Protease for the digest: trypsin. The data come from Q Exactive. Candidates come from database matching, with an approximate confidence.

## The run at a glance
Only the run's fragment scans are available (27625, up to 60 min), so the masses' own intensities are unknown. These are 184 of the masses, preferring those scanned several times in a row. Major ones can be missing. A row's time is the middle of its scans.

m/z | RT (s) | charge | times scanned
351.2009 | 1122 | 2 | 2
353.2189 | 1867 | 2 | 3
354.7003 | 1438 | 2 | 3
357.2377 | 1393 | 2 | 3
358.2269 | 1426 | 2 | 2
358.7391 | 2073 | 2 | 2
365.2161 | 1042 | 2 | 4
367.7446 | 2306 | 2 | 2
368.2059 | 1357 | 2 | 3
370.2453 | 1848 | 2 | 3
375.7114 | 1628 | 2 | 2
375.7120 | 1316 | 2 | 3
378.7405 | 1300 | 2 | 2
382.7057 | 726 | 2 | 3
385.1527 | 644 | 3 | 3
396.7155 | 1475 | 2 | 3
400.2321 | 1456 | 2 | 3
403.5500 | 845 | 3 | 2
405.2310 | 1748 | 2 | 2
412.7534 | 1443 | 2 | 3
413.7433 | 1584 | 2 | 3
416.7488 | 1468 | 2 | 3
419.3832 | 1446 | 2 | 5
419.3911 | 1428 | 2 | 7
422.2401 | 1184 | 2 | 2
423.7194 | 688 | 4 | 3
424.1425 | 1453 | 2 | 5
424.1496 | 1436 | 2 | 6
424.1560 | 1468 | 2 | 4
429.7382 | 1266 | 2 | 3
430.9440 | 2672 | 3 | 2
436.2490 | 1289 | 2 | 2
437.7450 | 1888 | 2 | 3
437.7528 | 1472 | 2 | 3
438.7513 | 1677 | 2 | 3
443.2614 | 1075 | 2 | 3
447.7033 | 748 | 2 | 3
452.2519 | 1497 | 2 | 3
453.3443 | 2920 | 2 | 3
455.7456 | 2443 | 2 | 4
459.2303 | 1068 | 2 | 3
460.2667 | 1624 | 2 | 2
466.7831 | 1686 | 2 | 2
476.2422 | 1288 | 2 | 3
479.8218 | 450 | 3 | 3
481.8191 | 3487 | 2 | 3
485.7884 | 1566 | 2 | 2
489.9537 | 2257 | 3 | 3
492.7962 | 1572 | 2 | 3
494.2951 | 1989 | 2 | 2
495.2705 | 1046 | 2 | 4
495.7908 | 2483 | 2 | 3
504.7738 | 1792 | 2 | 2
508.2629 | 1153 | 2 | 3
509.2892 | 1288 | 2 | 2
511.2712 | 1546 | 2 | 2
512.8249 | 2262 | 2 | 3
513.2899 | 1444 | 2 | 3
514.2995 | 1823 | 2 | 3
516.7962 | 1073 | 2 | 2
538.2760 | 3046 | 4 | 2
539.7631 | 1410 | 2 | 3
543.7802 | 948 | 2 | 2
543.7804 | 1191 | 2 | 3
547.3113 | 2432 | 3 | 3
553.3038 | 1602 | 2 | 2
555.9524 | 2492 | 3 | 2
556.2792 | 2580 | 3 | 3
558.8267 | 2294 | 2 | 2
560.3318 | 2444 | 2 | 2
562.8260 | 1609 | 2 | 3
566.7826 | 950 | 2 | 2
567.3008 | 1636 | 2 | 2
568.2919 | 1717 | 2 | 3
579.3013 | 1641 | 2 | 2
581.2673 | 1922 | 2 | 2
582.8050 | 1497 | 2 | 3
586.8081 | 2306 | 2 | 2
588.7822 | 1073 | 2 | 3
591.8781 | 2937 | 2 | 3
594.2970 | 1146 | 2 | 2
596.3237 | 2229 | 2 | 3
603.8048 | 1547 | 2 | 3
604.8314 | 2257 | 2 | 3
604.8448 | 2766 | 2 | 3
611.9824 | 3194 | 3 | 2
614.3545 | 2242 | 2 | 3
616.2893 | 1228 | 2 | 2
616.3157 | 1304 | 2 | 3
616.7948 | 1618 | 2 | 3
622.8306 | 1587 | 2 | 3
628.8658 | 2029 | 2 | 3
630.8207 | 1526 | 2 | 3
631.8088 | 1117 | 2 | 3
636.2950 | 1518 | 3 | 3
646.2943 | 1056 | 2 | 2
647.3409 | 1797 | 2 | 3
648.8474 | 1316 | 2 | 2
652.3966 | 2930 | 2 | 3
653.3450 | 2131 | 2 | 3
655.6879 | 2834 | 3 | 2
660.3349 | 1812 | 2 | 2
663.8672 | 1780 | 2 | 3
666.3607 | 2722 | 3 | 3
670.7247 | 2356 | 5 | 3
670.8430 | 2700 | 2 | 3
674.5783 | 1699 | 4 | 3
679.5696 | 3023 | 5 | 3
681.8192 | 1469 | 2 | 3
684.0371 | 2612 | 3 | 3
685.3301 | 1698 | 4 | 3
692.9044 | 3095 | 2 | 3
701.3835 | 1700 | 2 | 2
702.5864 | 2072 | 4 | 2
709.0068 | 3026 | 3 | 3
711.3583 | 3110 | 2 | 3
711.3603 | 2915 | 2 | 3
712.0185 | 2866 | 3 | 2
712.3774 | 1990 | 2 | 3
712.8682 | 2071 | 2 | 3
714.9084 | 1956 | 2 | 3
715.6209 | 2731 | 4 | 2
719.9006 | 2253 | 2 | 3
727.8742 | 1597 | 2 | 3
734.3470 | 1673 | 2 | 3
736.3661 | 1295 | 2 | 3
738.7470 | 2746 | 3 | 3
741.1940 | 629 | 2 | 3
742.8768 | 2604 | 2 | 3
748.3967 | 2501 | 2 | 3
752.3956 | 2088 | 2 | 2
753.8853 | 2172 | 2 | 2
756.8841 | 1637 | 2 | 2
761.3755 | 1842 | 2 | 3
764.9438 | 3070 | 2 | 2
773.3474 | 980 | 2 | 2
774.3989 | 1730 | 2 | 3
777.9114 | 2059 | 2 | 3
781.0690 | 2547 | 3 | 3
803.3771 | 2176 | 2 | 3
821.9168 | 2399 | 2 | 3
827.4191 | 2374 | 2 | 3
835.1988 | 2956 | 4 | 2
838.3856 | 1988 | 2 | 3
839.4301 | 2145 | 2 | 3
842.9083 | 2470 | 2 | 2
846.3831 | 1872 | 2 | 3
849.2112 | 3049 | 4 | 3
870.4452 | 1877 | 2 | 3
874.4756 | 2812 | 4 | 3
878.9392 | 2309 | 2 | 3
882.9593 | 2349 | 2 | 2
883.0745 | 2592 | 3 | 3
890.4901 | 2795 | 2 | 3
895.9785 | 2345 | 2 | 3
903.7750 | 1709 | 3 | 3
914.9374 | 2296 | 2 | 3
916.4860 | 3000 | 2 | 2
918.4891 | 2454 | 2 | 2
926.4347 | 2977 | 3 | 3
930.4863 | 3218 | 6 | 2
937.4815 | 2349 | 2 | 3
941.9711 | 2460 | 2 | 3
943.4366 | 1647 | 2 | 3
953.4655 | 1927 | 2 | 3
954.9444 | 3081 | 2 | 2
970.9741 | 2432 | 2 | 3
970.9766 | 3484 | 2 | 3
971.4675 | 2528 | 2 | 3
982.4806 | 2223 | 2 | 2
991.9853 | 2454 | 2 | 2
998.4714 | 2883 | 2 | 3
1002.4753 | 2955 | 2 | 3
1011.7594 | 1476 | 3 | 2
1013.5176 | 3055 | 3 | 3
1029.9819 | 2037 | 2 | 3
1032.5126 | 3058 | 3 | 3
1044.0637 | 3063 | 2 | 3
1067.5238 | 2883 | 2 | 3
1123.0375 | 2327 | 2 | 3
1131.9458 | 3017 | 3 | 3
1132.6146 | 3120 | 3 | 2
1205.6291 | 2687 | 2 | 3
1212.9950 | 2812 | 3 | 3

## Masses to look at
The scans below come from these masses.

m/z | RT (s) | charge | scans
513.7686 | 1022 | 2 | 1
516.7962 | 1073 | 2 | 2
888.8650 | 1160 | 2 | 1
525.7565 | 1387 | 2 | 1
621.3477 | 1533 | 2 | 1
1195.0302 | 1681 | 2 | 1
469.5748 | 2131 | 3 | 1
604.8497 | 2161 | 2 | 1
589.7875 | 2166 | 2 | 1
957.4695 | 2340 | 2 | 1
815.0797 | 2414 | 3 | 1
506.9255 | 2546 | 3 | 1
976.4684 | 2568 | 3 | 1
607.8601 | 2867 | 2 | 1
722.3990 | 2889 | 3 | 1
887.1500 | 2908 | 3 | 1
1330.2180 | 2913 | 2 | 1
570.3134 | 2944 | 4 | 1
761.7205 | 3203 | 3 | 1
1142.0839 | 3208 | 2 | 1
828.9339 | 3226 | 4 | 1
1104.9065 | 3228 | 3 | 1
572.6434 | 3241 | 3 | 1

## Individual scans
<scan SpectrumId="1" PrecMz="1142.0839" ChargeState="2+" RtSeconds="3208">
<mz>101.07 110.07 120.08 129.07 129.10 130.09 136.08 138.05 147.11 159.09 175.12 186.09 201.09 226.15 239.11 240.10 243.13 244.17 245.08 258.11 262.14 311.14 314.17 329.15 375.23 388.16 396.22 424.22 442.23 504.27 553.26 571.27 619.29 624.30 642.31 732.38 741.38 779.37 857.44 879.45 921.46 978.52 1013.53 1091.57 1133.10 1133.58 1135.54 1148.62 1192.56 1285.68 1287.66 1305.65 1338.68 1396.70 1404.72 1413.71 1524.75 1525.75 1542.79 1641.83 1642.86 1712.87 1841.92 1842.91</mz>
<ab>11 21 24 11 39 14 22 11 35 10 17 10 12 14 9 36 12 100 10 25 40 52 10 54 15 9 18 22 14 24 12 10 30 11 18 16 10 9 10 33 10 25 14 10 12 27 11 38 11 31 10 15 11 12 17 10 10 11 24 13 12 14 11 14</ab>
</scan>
Possible identities:
#1 EQAIEAVEQHGIVFIDEIDK: 99%
Interpreted peaks: 101.07 -> immonium Q | 110.07 -> immonium H | 120.08 -> immonium F | 129.10 -> y1-H2O | 130.09 -> y1-NH3 | 147.11 -> y1 | 201.09 -> int EA | 240.10 -> b2-H2O | 243.13 -> int IE | 245.08 -> int DE | 258.11 -> b2 | 262.14 -> y2 | 311.14 -> b3-H2O | 314.17 -> int AIE | 329.15 -> b3 | 375.23 -> y3 | 424.22 -> b4-H2O | 442.23 -> b4 | 504.27 -> y4 | 553.26 -> b5-H2O | 571.27 -> b5 | 619.29 -> y5 | 624.30 -> b6-H2O | 642.31 -> b6 | 732.38 -> y6 | 741.38 -> b7 | 879.45 -> y7 | 921.46 -> y16++ | 978.52 -> y8 | 1013.53 -> y18++ | 1133.58 -> precursor-NH3++ | 1135.54 -> b10 | 1148.62 -> y10 | 1192.56 -> b11 | 1285.68 -> y11 | 1305.65 -> b12 | 1396.70 -> y12-NH3 | 1404.72 -> b13 | 1525.75 -> y13-NH3 | 1542.79 -> y13 | 1712.87 -> y15 | 1841.92 -> y16 | 1842.91 -> y16 isotope

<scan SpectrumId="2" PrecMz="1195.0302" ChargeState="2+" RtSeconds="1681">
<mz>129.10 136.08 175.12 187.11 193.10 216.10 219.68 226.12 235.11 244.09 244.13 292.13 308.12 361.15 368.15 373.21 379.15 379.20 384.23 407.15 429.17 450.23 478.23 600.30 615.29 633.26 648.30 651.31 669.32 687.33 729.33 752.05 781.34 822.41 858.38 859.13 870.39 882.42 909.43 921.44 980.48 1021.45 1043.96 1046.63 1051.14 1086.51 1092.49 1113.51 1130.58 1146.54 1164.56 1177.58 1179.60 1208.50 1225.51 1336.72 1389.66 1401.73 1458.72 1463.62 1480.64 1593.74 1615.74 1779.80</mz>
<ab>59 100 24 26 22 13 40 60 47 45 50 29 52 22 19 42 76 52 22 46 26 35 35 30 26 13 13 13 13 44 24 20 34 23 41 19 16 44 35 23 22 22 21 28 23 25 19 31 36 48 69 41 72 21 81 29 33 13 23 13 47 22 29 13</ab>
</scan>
Possible identities:
#1 VSGYASTDKPGTPQGFGQNEYAD: 90%
Interpreted peaks: 136.08 -> immonium Y | 187.11 -> b2 | 226.12 -> b3-H2O | 244.13 -> b3 | 292.13 -> int GYA | 308.12 -> int SGY | 368.15 -> y3 | 384.23 -> int KPGT | 429.17 -> int GQNE | 450.23 -> a5 | 478.23 -> b5 | 615.29 -> int PQGFGQ | 648.30 -> b7-H2O | 781.34 -> b8 | 909.43 -> b9 | 1146.54 -> b12-H2O | 1164.56 -> b12 | 1208.50 -> y11-NH3 | 1225.51 -> y11 | 1389.66 -> b14 | 1463.62 -> y14-NH3 | 1480.64 -> y14 | 1593.74 -> b16

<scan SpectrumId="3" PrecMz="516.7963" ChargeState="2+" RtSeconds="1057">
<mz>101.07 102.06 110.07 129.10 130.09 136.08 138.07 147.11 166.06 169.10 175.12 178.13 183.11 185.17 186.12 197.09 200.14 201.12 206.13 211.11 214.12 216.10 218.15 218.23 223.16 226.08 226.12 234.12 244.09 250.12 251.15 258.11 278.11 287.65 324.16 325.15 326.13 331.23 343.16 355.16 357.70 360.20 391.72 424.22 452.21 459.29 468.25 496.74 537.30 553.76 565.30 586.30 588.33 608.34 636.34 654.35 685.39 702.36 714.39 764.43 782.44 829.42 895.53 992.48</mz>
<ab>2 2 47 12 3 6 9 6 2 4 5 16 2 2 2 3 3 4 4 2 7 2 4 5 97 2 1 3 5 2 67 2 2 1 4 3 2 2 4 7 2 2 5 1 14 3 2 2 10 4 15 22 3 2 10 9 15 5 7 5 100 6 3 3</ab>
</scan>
Possible identities:
#1 HLPPEQIAK: 99%
Interpreted peaks: 101.07 -> immonium Q | 102.06 -> immonium E | 110.07 -> immonium H | 129.10 -> y1-H2O | 130.09 -> y1-NH3 | 147.11 -> y1 | 200.14 -> y2-H2O | 201.12 -> y2-NH3 | 218.15 -> y2 | 223.16 -> a2 | 251.15 -> b2 | 258.11 -> int EQ | 287.65 -> b5++ | 324.16 -> int PPE | 331.23 -> y3 | 355.16 -> int PEQ | 391.72 -> y7++ | 452.21 -> int PPEQ | 459.29 -> y4 | 468.25 -> int PEQI | 565.30 -> int PPEQI | 588.33 -> y5 | 636.34 -> int PPEQIA | 685.39 -> y6 | 702.36 -> b6 | 764.43 -> y7-H2O | 782.44 -> y7 | 895.53 -> y8

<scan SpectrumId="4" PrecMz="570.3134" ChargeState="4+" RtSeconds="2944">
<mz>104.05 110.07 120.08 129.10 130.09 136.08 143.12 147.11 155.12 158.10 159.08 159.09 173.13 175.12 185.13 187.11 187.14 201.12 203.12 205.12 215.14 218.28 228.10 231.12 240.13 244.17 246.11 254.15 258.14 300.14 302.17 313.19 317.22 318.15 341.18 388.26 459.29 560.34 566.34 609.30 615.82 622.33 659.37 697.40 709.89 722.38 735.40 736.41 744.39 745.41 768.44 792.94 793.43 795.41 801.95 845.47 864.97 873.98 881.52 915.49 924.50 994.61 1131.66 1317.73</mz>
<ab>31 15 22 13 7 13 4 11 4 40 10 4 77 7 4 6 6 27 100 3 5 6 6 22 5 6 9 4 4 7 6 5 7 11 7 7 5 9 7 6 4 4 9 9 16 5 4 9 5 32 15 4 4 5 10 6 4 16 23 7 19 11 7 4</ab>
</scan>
Possible identities:
#1 MVSLTGSIATGEHIIAHTAAGIK: 99%
Interpreted peaks: 104.05 -> immonium M | 110.07 -> immonium H | 129.10 -> y1-H2O | 130.09 -> y1-NH3 | 147.11 -> y1 | 159.08 -> int TG | 173.13 -> int SL-CO | 185.13 -> int IA | 187.11 -> int VS | 187.14 -> int LT-CO | 201.12 -> int SL | 203.12 -> a2 | 215.14 -> int LT | 228.10 -> int TGS-H2O | 231.12 -> b2 | 240.13 -> int GSI-H2O | 246.11 -> int TGS | 258.14 -> int GSI | 300.14 -> b3-H2O | 302.17 -> int SLT | 313.19 -> int AAGI | 317.22 -> y3 | 318.15 -> b3 | 388.26 -> y4 | 459.29 -> y5 | 560.34 -> y6 | 566.34 -> y11++ | 659.37 -> y13++ | 697.40 -> y7 | 709.89 -> y14++ | 736.41 -> y15-H2O++ | 745.41 -> y15++ | 768.44 -> y8 | 792.94 -> y16-H2O++ | 801.95 -> y16++ | 845.47 -> y17++ | 864.97 -> y18-H2O++ | 873.98 -> y18++ | 881.52 -> y9 | 915.49 -> y19-H2O++ | 924.50 -> y19++ | 994.61 -> y10 | 1131.66 -> y11 | 1317.73 -> y13

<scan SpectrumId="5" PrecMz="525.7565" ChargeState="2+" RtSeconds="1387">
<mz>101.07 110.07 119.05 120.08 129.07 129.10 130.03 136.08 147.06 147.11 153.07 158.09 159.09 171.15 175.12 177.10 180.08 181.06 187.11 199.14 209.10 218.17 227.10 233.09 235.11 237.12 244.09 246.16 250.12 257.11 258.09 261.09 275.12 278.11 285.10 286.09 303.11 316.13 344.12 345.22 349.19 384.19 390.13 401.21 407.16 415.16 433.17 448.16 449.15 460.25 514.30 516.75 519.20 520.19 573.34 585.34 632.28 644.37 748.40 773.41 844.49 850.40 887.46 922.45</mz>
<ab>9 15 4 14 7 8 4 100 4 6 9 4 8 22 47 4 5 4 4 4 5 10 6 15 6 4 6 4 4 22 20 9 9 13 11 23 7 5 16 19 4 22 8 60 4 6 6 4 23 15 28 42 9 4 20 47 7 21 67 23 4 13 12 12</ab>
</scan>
Possible identities:
#1 QC[+71.0371]YALPER: 99%
Interpreted peaks: 101.07 -> a1 | 136.08 -> immonium Y | 158.09 -> y1-NH3 | 175.12 -> y1 | 227.10 -> int PE | 235.11 -> int YA | 275.12 -> a2 | 285.10 -> b2-H2O | 286.09 -> b2-NH3 | 303.11 -> b2 | 384.19 -> y3-NH3 | 401.21 -> y3 | 448.16 -> b3-H2O | 449.15 -> b3-NH3 | 514.30 -> y4 | 516.75 -> precursor-H2O++ | 519.20 -> b4-H2O | 520.19 -> b4-NH3 | 585.34 -> y5 | 632.28 -> b5-H2O | 748.40 -> y6 | 922.45 -> y7

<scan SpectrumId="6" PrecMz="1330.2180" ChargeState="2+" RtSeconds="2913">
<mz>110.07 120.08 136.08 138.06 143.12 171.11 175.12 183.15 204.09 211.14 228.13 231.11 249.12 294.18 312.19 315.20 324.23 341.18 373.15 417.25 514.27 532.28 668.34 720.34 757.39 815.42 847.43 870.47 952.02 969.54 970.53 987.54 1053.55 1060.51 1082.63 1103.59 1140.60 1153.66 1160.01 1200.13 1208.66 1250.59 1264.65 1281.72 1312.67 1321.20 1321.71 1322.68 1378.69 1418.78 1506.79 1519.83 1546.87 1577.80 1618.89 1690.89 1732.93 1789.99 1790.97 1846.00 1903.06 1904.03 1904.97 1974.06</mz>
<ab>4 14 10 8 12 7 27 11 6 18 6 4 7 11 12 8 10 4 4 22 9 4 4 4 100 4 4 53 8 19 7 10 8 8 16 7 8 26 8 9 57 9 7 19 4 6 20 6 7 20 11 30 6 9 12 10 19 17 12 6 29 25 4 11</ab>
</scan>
Possible identities:
#1 SGVPLTMAGLNVTHQALVLPQDIER: 99%
Interpreted peaks: 110.07 -> immonium H | 143.12 -> int GL-CO | 171.11 -> int GL | 175.12 -> y1 | 183.15 -> int PL-CO | 211.14 -> int PL | 228.13 -> int LN | 294.18 -> int PLT-H2O | 312.19 -> int PLT | 341.18 -> b4 | 417.25 -> y3 | 514.27 -> y4-H2O | 532.28 -> y4 | 668.34 -> b7-H2O | 757.39 -> b8 | 870.47 -> y7 | 952.02 -> b19++ | 969.54 -> y8 | 987.54 -> y18++ | 1082.63 -> y9 | 1103.59 -> y20++ | 1140.60 -> b12 | 1153.66 -> y10 | 1200.13 -> y22-NH3++ | 1208.66 -> y22++ | 1281.72 -> y11 | 1321.20 -> precursor-H2O++ | 1321.71 -> precursor-NH3++ | 1418.78 -> y12 | 1506.79 -> b15 | 1519.83 -> y13 | 1577.80 -> b16 | 1618.89 -> y14 | 1690.89 -> b17 | 1732.93 -> y15 | 1789.99 -> b18 | 1846.00 -> y16 | 1903.06 -> b19 | 1974.06 -> y18

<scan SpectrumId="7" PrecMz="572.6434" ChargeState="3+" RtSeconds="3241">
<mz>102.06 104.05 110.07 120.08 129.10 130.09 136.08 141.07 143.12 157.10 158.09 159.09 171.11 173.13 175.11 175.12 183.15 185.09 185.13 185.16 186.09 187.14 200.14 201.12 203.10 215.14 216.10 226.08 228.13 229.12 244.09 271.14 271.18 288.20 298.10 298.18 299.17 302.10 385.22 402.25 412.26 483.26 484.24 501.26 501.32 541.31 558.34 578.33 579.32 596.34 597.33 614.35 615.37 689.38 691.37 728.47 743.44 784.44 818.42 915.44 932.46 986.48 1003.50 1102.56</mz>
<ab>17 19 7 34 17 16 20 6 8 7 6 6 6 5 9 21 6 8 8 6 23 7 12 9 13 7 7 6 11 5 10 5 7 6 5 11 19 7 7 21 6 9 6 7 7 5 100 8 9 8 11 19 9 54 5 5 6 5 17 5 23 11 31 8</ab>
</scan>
Possible identities:
#1 TTLANIVANEMGVNLR: 99%
Interpreted peaks: 102.06 -> immonium E | 104.05 -> immonium M | 129.10 -> int GV-CO | 143.12 -> int VA-CO | 157.10 -> int GV | 158.09 -> y1-NH3 | 171.11 -> int VA | 175.11 -> a2 | 175.12 -> y1 | 185.09 -> b2-H2O | 185.13 -> int LA | 186.09 -> int AN | 187.14 -> int TL-CO | 200.14 -> int NI-CO | 203.10 -> b2 | 215.14 -> int TL | 216.10 -> int NE-CO | 226.08 -> int NE-H2O | 228.13 -> int NI | 244.09 -> int NE | 271.14 -> int GVN | 271.18 -> y2-NH3 | 288.20 -> y2 | 298.18 -> b3-H2O | 299.17 -> int LAN | 385.22 -> y3-NH3 | 402.25 -> y3 | 412.26 -> int LANI | 483.26 -> b5-H2O | 484.24 -> b5-NH3 | 501.32 -> y4 | 541.31 -> y5-NH3 | 558.34 -> y5 | 596.34 -> b6-H2O | 597.33 -> b6-NH3 | 614.35 -> b6 | 689.38 -> y6 | 818.42 -> y7 | 915.44 -> y8-NH3 | 932.46 -> y8 | 986.48 -> y9-NH3 | 1003.50 -> y9 | 1102.56 -> y10

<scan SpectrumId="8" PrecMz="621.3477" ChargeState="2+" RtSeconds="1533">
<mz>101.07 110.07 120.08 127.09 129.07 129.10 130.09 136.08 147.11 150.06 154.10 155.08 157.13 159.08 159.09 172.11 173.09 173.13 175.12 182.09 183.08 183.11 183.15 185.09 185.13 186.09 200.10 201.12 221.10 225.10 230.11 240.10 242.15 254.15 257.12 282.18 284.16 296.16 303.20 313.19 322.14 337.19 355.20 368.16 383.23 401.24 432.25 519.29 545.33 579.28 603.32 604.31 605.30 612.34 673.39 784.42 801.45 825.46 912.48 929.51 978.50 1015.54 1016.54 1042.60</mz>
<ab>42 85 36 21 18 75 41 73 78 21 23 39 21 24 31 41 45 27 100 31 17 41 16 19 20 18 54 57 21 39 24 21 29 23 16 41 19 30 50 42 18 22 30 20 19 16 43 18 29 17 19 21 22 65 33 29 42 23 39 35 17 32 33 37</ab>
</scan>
Possible identities:
#1 QALQQQLEGVK: 99%
Interpreted peaks: 101.07 -> a1 | 129.10 -> y1-H2O | 130.09 -> y1-NH3 | 147.11 -> y1 | 172.11 -> a2 | 182.09 -> b2-H2O | 183.08 -> b2-NH3 | 200.10 -> b2 | 296.16 -> b3-NH3 | 303.20 -> y3 | 313.19 -> b3 | 432.25 -> y4 | 545.33 -> y5 | 612.34 -> precursor-H2O++ | 673.39 -> y6 | 784.42 -> y7-NH3 | 801.45 -> y7 | 912.48 -> y8-NH3 | 929.51 -> y8 | 978.50 -> b9-H2O | 1042.60 -> y9

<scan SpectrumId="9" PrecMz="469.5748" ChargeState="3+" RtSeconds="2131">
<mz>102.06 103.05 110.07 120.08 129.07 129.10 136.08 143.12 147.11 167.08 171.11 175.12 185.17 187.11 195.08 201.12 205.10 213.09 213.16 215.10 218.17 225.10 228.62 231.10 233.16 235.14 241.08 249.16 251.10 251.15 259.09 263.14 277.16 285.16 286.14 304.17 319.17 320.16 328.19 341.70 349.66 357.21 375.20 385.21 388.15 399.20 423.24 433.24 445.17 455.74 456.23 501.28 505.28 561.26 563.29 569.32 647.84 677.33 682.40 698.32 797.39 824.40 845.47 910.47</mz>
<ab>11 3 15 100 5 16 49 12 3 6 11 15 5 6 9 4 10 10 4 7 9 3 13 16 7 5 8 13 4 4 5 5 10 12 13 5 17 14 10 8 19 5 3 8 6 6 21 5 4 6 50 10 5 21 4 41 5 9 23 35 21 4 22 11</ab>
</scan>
Possible identities:
#1 EEFGVYLIHSGR: 99%
Interpreted peaks: 102.06 -> a1 | 110.07 -> immonium H | 120.08 -> immonium F | 136.08 -> immonium Y | 175.12 -> y1 | 205.10 -> int FG | 225.10 -> int HS | 228.62 -> y4++ | 231.10 -> a2 | 235.14 -> int VY-CO | 241.08 -> b2-H2O | 249.16 -> int YL-CO | 251.15 -> int IH | 259.09 -> b2 | 263.14 -> int VY | 277.16 -> int YL | 285.16 -> y5++ | 304.17 -> int FGV | 319.17 -> y3 | 320.16 -> int GVY | 341.70 -> y6++ | 388.15 -> b3-H2O | 423.24 -> y7++ | 433.24 -> int GVYL | 445.17 -> b4-H2O | 456.23 -> y4 | 501.28 -> y9++ | 569.32 -> y5 | 682.40 -> y6 | 845.47 -> y7
Further peaks fit a co-eluting peptide: LGLDVLVHGEAER (3+, m/z 469.93): 171.11 -> b2 | 375.20 -> y3 | 561.26 -> y5 | 698.32 -> y6 | 797.39 -> y7 | 910.47 -> y8

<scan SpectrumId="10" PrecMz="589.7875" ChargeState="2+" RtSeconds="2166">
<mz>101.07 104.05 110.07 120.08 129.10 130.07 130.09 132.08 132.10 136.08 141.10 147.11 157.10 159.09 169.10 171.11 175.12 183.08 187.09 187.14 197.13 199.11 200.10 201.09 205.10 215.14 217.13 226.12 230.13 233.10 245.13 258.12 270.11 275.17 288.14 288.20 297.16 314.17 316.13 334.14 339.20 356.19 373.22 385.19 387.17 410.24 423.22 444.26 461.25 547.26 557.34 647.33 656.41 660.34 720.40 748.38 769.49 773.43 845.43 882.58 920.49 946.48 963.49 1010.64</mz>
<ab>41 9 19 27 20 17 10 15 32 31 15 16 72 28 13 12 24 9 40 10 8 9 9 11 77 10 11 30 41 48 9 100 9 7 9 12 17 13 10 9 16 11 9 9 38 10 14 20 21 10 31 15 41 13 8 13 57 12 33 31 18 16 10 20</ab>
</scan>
Possible identities:
#1 TMTPTWWQK: 99%
Interpreted peaks: 101.07 -> immonium Q | 104.05 -> immonium M | 129.10 -> y1-H2O | 130.09 -> y1-NH3 | 147.11 -> y1 | 159.09 -> immonium W | 205.10 -> a2 | 233.10 -> b2 | 275.17 -> y2 | 334.14 -> b3 | 385.19 -> int PTW | 423.22 -> y6++ | 461.25 -> y3 | 647.33 -> y4 | 748.38 -> y5 | 845.43 -> y6 | 946.48 -> y7

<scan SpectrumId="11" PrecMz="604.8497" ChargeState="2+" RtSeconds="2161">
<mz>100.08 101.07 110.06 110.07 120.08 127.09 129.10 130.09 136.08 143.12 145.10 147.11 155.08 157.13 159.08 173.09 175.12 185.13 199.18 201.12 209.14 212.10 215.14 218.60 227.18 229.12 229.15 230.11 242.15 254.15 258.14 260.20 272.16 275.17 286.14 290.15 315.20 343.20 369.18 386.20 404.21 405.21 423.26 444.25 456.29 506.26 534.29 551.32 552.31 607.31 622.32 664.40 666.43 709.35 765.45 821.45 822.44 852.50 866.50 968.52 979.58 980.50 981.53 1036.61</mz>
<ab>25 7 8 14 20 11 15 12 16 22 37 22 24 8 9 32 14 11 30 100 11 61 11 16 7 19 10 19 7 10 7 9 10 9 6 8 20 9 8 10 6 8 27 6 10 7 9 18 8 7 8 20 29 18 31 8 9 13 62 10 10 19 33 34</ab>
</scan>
Possible identities:
#1 ATGLTTLQYLK: 99%
Interpreted peaks: 101.07 -> immonium Q | 129.10 -> y1-H2O | 130.09 -> y1-NH3 | 136.08 -> immonium Y | 145.10 -> a2 | 147.11 -> y1 | 155.08 -> b2-H2O | 159.08 -> int TG | 173.09 -> b2 | 212.10 -> b3-H2O | 215.14 -> int LT | 230.11 -> b3 | 242.15 -> int LQ | 254.15 -> int TGL-H2O | 260.20 -> y2 | 272.16 -> int TGL | 315.20 -> a4 | 343.20 -> b4 | 405.21 -> int LQY | 423.26 -> y3 | 444.25 -> b5 | 506.26 -> int TLQY | 534.29 -> y4-NH3 | 551.32 -> y4 | 664.40 -> y5 | 765.45 -> y6 | 866.50 -> y7 | 979.58 -> y8 | 1036.61 -> y9

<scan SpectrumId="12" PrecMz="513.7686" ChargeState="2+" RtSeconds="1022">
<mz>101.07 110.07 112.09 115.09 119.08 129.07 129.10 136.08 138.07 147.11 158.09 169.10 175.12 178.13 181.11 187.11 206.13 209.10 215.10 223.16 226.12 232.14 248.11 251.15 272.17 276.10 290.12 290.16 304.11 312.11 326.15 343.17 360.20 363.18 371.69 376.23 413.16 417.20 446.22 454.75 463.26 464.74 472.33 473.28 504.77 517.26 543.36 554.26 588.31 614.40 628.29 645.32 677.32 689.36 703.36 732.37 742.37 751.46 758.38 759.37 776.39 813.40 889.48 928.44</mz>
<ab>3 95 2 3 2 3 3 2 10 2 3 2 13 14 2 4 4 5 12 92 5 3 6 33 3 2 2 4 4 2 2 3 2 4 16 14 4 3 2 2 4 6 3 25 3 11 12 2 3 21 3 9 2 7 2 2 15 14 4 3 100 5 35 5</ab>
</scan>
Possible identities:
#1 HISTDLQGR: 99%
Interpreted peaks: 101.07 -> immonium Q | 110.07 -> immonium H | 112.09 -> immonium R-NH3 | 158.09 -> y1-NH3 | 175.12 -> y1 | 223.16 -> a2 | 232.14 -> y2 | 251.15 -> b2 | 304.11 -> int STD | 343.17 -> y3-NH3 | 360.20 -> y3 | 417.20 -> int ISTD | 473.28 -> y4 | 504.77 -> precursor-H2O++ | 554.26 -> b5 | 588.31 -> y5 | 689.36 -> y6 | 758.38 -> y7-H2O | 759.37 -> y7-NH3 | 776.39 -> y7 | 889.48 -> y8

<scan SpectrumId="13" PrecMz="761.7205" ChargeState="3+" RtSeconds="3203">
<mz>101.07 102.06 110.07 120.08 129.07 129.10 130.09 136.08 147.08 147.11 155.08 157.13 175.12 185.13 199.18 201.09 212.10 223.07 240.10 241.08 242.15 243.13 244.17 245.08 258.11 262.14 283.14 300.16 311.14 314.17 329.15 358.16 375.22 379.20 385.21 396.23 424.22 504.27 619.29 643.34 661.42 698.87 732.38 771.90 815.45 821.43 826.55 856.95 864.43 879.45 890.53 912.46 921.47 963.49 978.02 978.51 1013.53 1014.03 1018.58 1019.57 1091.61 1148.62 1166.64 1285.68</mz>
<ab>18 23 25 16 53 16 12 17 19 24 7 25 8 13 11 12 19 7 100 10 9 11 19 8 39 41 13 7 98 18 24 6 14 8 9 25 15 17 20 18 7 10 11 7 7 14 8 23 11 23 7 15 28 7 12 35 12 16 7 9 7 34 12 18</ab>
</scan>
Same neutral mass as scan 1, at another charge and at about the same time. Recurring here: that scan's y5, y6, y7, y8, y10, y11, y16++ and y18++.
Possible identities:
#1 EQAIEAVEQHGIVFIDEIDK: 99%
Interpreted peaks: 101.07 -> immonium Q | 102.06 -> a1 | 110.07 -> immonium H | 120.08 -> immonium F | 129.10 -> y1-H2O | 130.09 -> y1-NH3 | 147.11 -> y1 | 157.13 -> int AI-CO | 185.13 -> int AI | 201.09 -> int EA | 240.10 -> b2-H2O | 243.13 -> int IE | 245.08 -> int DE | 258.11 -> b2 | 262.14 -> y2 | 300.16 -> int EAV | 311.14 -> b3-H2O | 314.17 -> int AIE | 329.15 -> b3 | 358.16 -> int IDE | 375.22 -> y3 | 385.21 -> int AIEA | 424.22 -> b4-H2O | 504.27 -> y4 | 619.29 -> y5 | 643.34 -> y11++ | 698.87 -> y12-NH3++ | 732.38 -> y6 | 771.90 -> y13++ | 821.43 -> y14++ | 856.95 -> y15++ | 879.45 -> y7 | 912.46 -> y16-H2O++ | 921.47 -> y16++ | 978.02 -> y17++ | 978.51 -> y8 | 1013.53 -> y18++ | 1014.03 -> y18++ isotope | 1091.61 -> y9 | 1148.62 -> y10 | 1285.68 -> y11

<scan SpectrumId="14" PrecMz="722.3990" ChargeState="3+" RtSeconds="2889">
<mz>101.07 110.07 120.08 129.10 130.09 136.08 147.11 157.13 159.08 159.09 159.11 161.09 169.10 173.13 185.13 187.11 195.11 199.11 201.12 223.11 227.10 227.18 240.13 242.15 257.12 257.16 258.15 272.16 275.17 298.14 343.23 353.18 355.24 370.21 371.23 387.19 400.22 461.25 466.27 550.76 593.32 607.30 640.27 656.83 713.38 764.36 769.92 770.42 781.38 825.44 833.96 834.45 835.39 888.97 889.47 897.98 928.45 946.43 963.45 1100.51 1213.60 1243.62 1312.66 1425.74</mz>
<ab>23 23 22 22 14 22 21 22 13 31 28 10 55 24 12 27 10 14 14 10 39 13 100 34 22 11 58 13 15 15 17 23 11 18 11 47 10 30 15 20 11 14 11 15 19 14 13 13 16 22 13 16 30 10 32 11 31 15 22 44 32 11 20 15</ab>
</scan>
Possible identities:
#1 VSALQQLLVIHQATSDWQK: 99%
Interpreted peaks: 101.07 -> immonium Q | 110.07 -> immonium H | 129.10 -> y1-H2O | 130.09 -> y1-NH3 | 147.11 -> y1 | 157.13 -> int AL-CO | 159.08 -> int SA | 159.09 -> immonium W | 159.11 -> a2 | 169.10 -> b2-H2O | 185.13 -> int AL | 187.11 -> b2 | 227.18 -> int LL | 240.13 -> b3-H2O | 242.15 -> int LQ | 257.12 -> int QQ | 257.16 -> y2-H2O | 258.15 -> b3 | 272.16 -> int SAL | 275.17 -> y2 | 343.23 -> a4 | 355.24 -> int QLL | 370.21 -> int LQQ | 371.23 -> b4 | 400.22 -> int SALQ | 461.25 -> y3 | 550.76 -> y9++ | 607.30 -> y10++ | 656.83 -> y11++ | 713.38 -> y12++ | 764.36 -> y6 | 769.92 -> y13++ | 770.42 -> y13++ isotope | 825.44 -> y14-NH3++ | 833.96 -> y14++ | 835.39 -> y7 | 888.97 -> y15-H2O++ | 889.47 -> y15-NH3++ | 897.98 -> y15++ | 946.43 -> y8-NH3 | 963.45 -> y8 | 1100.51 -> y9 | 1213.60 -> y10 | 1312.66 -> y11 | 1425.74 -> y12

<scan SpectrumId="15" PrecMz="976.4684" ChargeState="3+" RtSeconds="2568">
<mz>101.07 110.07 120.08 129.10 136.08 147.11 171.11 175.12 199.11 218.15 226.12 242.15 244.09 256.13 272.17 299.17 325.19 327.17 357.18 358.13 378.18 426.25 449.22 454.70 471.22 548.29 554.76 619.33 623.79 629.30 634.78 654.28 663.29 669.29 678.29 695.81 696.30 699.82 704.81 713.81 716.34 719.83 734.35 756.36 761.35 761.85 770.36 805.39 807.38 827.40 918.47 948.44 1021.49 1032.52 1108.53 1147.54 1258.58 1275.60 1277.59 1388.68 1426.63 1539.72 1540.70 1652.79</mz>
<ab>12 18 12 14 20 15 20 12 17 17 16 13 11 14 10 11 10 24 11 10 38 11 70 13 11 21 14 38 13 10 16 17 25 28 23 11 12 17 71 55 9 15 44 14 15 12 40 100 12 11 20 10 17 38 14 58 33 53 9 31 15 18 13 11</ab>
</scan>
Possible identities: unidentified

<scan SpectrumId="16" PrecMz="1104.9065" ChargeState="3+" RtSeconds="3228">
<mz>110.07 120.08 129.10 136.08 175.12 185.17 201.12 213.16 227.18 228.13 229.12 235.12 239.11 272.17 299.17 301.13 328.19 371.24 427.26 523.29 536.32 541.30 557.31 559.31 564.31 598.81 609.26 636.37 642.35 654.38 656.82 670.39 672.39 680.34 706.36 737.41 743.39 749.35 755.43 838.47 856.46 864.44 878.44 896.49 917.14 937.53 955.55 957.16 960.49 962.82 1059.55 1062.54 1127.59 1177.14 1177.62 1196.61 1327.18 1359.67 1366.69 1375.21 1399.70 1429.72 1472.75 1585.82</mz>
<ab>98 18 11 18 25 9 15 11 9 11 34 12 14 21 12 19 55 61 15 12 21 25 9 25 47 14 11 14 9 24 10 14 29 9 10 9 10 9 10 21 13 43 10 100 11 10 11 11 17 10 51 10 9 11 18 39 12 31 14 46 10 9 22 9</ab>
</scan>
Possible identities:
#1 DLVVHPGAGNPDGTVLNALLYHYPEIADVPR: 99%
Interpreted peaks: 110.07 -> immonium H | 136.08 -> immonium Y | 175.12 -> y1 | 185.17 -> int LV-CO | 201.12 -> a2 | 213.16 -> int LV | 227.18 -> int LL | 228.13 -> int LN | 229.12 -> b2 | 235.12 -> int HP | 272.17 -> y2 | 299.17 -> int LNA | 301.13 -> int YH | 328.19 -> b3 | 371.24 -> y3 | 427.26 -> b4 | 536.32 -> a5 | 557.31 -> y5 | 564.31 -> b5 | 598.81 -> y10++ | 656.82 -> b14-H2O++ | 670.39 -> y6 | 680.34 -> y11++ | 706.36 -> b15-H2O++ | 864.44 -> b18++ | 896.49 -> y8 | 960.49 -> b10 | 1059.55 -> y9 | 1127.59 -> b22++ | 1196.61 -> y10 | 1359.67 -> y11 | 1366.69 -> y26-NH3++ | 1375.21 -> y26++ | 1429.72 -> b15 | 1472.75 -> y12

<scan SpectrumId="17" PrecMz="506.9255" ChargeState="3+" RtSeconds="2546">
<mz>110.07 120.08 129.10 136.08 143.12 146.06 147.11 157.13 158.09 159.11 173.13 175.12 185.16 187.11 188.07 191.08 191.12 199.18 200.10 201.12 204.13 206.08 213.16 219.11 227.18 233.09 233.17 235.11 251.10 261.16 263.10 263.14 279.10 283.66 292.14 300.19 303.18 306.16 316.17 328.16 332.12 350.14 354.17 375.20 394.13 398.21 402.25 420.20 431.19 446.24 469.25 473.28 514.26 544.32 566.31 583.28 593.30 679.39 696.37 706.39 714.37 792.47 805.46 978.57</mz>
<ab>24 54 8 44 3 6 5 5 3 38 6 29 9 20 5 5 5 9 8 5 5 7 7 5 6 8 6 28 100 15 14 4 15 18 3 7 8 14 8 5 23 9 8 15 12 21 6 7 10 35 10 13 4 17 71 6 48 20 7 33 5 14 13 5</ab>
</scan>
Possible identities:
#1 DYDFSVLLPAHNK: 99%
Interpreted peaks: 110.07 -> immonium H | 120.08 -> immonium F | 129.10 -> y1-H2O | 136.08 -> immonium Y | 147.11 -> y1 | 159.11 -> int SV-CO | 185.16 -> int VL-CO | 187.11 -> int SV | 199.18 -> int LL-CO | 213.16 -> int VL | 227.18 -> int LL | 235.11 -> int FS | 251.10 -> a2 | 261.16 -> y2 | 263.10 -> int DF | 279.10 -> b2 | 283.66 -> y5++ | 300.19 -> int SVL | 306.16 -> int PAH | 332.12 -> int DFS-H2O | 350.14 -> int DFS | 394.13 -> b3 | 398.21 -> y3 | 420.20 -> int PAHN | 469.25 -> y4 | 566.31 -> y5 | 679.39 -> y6 | 792.47 -> y7 | 978.57 -> y9

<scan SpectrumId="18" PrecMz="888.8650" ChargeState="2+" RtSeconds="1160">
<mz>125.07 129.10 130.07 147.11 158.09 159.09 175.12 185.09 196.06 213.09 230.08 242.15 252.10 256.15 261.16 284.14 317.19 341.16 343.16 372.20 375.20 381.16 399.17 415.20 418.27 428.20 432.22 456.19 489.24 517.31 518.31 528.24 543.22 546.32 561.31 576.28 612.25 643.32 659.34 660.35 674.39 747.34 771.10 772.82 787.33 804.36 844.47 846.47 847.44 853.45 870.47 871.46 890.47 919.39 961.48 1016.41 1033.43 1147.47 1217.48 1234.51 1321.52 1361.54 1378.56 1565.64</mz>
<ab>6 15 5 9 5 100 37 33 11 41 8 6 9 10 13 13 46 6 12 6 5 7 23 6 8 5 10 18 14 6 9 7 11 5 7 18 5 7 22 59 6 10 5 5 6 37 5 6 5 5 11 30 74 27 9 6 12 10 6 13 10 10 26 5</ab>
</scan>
Possible identities:
#1 DPWGSSNNN[+0.9840]GGNSGGNNK: 99%
Interpreted peaks: 129.10 -> y1-H2O | 147.11 -> y1 | 159.09 -> immonium W | 185.09 -> a2 | 213.09 -> b2 | 230.08 -> int NN[+0.9840] | 256.15 -> int PW-CO | 261.16 -> y2 | 284.14 -> int PW | 341.16 -> int PWG | 375.20 -> y3 | 381.16 -> b3-H2O | 399.17 -> b3 | 415.20 -> y4-NH3 | 428.20 -> a4 | 432.22 -> y4 | 456.19 -> b4 | 489.24 -> y5 | 543.22 -> b5 | 576.28 -> y6 | 612.25 -> b6-H2O | 747.34 -> y8 | 787.33 -> y9-NH3 | 804.36 -> y9 | 919.39 -> y10 | 1016.41 -> y11-NH3 | 1033.43 -> y11 | 1147.47 -> y12 | 1217.48 -> y13-NH3 | 1234.51 -> y13 | 1361.54 -> y15-NH3 | 1378.56 -> y15

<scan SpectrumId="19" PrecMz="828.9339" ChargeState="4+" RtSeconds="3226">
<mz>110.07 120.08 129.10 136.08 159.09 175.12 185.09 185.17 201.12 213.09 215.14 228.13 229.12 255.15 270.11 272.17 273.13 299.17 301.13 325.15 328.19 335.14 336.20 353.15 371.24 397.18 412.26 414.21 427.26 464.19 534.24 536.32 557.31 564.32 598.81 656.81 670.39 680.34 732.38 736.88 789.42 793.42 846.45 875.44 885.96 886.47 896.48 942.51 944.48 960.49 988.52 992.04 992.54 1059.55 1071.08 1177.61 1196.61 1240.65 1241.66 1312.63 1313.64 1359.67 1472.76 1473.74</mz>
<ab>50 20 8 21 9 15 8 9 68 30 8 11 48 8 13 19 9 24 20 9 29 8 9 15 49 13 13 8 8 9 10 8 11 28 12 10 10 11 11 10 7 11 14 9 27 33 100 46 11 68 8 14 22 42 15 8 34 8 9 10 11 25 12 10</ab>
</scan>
Same neutral mass as scan 16, at another charge and at about the same time. Recurring here: that scan's y6, y8, y9, y10, y10++, y11, y11++ and y12.
Possible identities:
#1 DLVVHPGAGNPDGTVLNALLYHYPEIADVPR: 99%
Interpreted peaks: 110.07 -> immonium H | 136.08 -> immonium Y | 175.12 -> y1 | 185.09 -> int PD-CO | 201.12 -> a2 | 213.09 -> int PD | 228.13 -> int LN | 229.12 -> b2 | 255.15 -> y2-NH3 | 270.11 -> int PDG | 272.17 -> y2 | 273.13 -> int YH-CO | 299.17 -> int LNA | 301.13 -> int YH | 328.19 -> b3 | 336.20 -> int VVH | 371.24 -> y3 | 397.18 -> int PGAGN | 412.26 -> int LNAL | 414.21 -> int LYH | 427.26 -> b4 | 464.19 -> int YHY | 536.32 -> a5 | 557.31 -> y5 | 564.32 -> b5 | 598.81 -> y10++ | 656.81 -> b14-H2O++ | 670.39 -> y6 | 680.34 -> y11++ | 736.88 -> y12++ | 789.42 -> b8 | 793.42 -> y13++ | 846.45 -> b9 | 885.96 -> y15++ | 886.47 -> y15++ isotope | 896.48 -> y8 | 942.51 -> y16++ | 960.49 -> b10 | 992.04 -> y17++ | 992.54 -> y17++ isotope | 1059.55 -> y9 | 1071.08 -> y19++ | 1196.61 -> y10 | 1312.63 -> b14-H2O | 1313.64 -> b25-NH3++ | 1359.67 -> y11 | 1472.76 -> y12

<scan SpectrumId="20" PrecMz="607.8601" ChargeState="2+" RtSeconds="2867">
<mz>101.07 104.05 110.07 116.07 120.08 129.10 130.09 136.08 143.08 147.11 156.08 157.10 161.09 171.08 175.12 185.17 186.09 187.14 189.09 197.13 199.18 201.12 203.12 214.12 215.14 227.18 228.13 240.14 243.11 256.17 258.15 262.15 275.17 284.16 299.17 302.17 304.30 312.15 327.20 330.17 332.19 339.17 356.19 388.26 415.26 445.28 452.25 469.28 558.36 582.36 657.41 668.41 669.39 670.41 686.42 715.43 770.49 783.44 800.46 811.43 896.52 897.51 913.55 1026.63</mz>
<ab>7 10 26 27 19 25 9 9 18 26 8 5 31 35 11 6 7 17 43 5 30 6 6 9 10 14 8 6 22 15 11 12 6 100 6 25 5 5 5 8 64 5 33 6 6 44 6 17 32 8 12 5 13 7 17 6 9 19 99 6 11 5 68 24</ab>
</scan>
Possible identities:
#1 STLLNQLLGQK: 99%
Interpreted peaks: 101.07 -> immonium Q | 129.10 -> y1-H2O | 130.09 -> y1-NH3 | 147.11 -> y1 | 161.09 -> a2 | 171.08 -> b2-H2O | 186.09 -> int GQ | 187.14 -> int TL-CO | 189.09 -> b2 | 197.13 -> int TL-H2O | 199.18 -> int LL-CO | 215.14 -> int TL | 227.18 -> int LL | 228.13 -> int LN | 243.11 -> int NQ | 258.15 -> y2-NH3 | 275.17 -> y2 | 284.16 -> b3-H2O | 299.17 -> int LGQ | 302.17 -> b3 | 332.19 -> y3 | 356.19 -> int LNQ | 415.26 -> b4 | 445.28 -> y4 | 469.28 -> int LLNQ | 558.36 -> y5 | 669.39 -> y6-NH3 | 686.42 -> y6 | 783.44 -> y7-NH3 | 800.46 -> y7 | 896.52 -> y8-NH3 | 913.55 -> y8 | 1026.63 -> y9
Further peaks fit a co-eluting peptide: GVVVAIDKDIVLVDAGLK (3+, m/z 608.70): 157.10 -> b2 | 256.17 -> b3 | 388.26 -> y4 | 715.43 -> y7 | 897.51 -> b9

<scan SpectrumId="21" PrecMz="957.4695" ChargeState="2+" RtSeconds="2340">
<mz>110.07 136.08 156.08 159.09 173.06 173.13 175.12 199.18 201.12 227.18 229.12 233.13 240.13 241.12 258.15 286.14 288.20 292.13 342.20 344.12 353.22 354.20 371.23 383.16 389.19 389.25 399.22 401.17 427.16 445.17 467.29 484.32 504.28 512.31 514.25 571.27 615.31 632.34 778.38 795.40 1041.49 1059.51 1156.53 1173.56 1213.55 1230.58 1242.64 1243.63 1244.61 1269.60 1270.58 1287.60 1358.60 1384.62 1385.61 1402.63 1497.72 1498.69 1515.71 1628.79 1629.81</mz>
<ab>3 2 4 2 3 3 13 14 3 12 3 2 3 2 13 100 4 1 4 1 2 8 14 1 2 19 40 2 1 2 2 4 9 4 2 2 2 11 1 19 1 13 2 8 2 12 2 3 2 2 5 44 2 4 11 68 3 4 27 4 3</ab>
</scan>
Possible identities:
#1 GDILIDGGNTYYQDTIR: 99%
Interpreted peaks: 136.08 -> immonium Y | 173.06 -> b2 | 175.12 -> y1 | 199.18 -> int IL-CO | 201.12 -> int DI-CO | 227.18 -> int IL | 229.12 -> int DI | 258.15 -> a3 | 286.14 -> b3 | 288.20 -> y2 | 292.13 -> int YQ | 342.20 -> int DIL | 344.12 -> int DGGN | 371.23 -> a4 | 389.25 -> y3 | 399.22 -> b4 | 484.32 -> a5 | 504.28 -> y4 | 512.31 -> b5 | 615.31 -> y5-NH3 | 632.34 -> y5 | 778.38 -> y6-NH3 | 795.40 -> y6 | 1041.49 -> y8-H2O | 1059.51 -> y8 | 1156.53 -> y9-NH3 | 1173.56 -> y9 | 1213.55 -> y10-NH3 | 1230.58 -> y10 | 1269.60 -> y11-H2O | 1270.58 -> y11-NH3 | 1287.60 -> y11 | 1384.62 -> y12-H2O | 1385.61 -> y12-NH3 | 1402.63 -> y12 | 1498.69 -> y13-NH3 | 1515.71 -> y13 | 1628.79 -> y14

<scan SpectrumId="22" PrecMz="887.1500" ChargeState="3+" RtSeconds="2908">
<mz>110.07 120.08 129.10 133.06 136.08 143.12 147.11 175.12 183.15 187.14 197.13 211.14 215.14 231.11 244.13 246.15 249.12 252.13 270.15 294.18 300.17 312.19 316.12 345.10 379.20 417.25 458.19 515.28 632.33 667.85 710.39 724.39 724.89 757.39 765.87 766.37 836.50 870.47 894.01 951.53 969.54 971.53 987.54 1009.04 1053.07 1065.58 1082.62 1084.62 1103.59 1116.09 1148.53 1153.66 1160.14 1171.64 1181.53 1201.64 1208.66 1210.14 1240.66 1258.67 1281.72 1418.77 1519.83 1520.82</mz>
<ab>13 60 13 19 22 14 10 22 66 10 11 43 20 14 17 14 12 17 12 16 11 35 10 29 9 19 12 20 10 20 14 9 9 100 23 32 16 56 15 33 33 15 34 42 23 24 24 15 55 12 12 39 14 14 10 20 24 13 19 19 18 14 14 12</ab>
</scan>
The same neutral mass as scan 6, at another charge and at about the same time. The peaks in common include that scan's y9, y10, y11, y12, y13, y18++, y20++ and y22++.
Possible identities:
#1 SGVPLTMAGLNVTHQALVLPQDIER: 99%
Interpreted peaks: 110.07 -> immonium H | 175.12 -> y1 | 183.15 -> int PL-CO | 187.14 -> int LT-CO | 197.13 -> int VP | 211.14 -> int PL | 215.14 -> int LT | 244.13 -> b3 | 294.18 -> int PLT-H2O | 312.19 -> int PLT | 379.20 -> y6++ | 417.25 -> y3 | 757.39 -> b8 | 870.47 -> y7 | 951.53 -> y8-H2O | 969.54 -> y8 | 987.54 -> y18++ | 1053.07 -> y19++ | 1065.58 -> y9-NH3 | 1082.62 -> y9 | 1103.59 -> y20++ | 1153.66 -> y10 | 1160.14 -> y21++ | 1208.66 -> y22++ | 1281.72 -> y11 | 1418.77 -> y12 | 1519.83 -> y13

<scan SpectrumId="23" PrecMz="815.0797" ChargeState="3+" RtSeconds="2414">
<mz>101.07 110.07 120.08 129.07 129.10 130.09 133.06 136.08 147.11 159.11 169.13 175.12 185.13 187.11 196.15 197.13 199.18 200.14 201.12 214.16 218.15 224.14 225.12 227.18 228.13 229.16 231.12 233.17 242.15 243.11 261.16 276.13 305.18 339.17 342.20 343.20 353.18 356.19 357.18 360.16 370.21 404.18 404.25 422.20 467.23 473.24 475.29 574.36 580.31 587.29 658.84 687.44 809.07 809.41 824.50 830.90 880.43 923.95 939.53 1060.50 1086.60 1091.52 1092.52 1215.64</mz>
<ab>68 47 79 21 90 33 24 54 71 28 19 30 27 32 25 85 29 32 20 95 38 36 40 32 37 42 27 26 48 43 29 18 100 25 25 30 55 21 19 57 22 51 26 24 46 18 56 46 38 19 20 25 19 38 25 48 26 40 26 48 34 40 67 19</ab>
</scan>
Possible identities:
#1 QLQNLSVNDDTEFDHIVAVSAK: 99%
Interpreted peaks: 101.07 -> a1 | 110.07 -> immonium H | 120.08 -> immonium F | 129.10 -> y1-H2O | 130.09 -> y1-NH3 | 147.11 -> y1 | 159.11 -> int SV-CO | 187.11 -> int SV | 200.14 -> y2-H2O | 201.12 -> y2-NH3 | 214.16 -> a2 | 218.15 -> y2 | 224.14 -> b2-H2O | 225.12 -> b2-NH3 | 228.13 -> int NL | 242.15 -> b2 | 243.11 -> int QN | 305.18 -> y3 | 353.18 -> b3-NH3 | 356.19 -> int LQN | 370.21 -> b3 | 404.25 -> y4 | 467.23 -> b4-NH3 | 475.29 -> y5 | 574.36 -> y6 | 580.31 -> b5-NH3 | 658.84 -> y12++ | 687.44 -> y7 | 809.07 -> precursor-H2O+++ | 809.41 -> precursor-H2O+++ isotope | 824.50 -> y8 | 830.90 -> y15++ | 880.43 -> y16++ | 923.95 -> y17++ | 939.53 -> y9 | 1086.60 -> y10 | 1215.64 -> y11

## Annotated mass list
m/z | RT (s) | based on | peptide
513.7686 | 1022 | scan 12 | HISTDLQGR
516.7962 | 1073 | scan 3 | HLPPEQIAK
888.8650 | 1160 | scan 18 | DPWGSSNNN[+0.9840]GGNSGGNNK
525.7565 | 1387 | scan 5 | QC[+71.0371]YALPER
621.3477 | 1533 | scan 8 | QALQQQLEGVK
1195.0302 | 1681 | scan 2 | VSGYASTDKPGTPQGFGQNEYAD
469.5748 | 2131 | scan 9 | EEFGVYLIHSGR
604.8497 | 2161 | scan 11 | ATGLTTLQYLK
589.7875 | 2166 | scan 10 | TMTPTWWQK
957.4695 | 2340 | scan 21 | GDILIDGGNTYYQDTIR
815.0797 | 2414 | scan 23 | QLQNLSVNDDTEFDHIVAVSAK
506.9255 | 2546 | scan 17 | DYDFSVLLPAHNK
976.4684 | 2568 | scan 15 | not assigned
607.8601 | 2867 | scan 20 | STLLNQLLGQK
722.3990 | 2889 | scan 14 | VSALQQLLVIHQATSDWQK
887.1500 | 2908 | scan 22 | SGVPLTMAGLNVTHQALVLPQDIER
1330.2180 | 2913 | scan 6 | SGVPLTMAGLNVTHQALVLPQDIER
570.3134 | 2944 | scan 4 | MVSLTGSIATGEHIIAHTAAGIK
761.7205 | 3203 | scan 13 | EQAIEAVEQHGIVFIDEIDK
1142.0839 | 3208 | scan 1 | EQAIEAVEQHGIVFIDEIDK
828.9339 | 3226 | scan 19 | DLVVHPGAGNPDGTVLNALLYHYPEIADVPR
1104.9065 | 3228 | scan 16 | DLVVHPGAGNPDGTVLNALLYHYPEIADVPR
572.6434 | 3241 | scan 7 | TTLANIVANEMGVNLR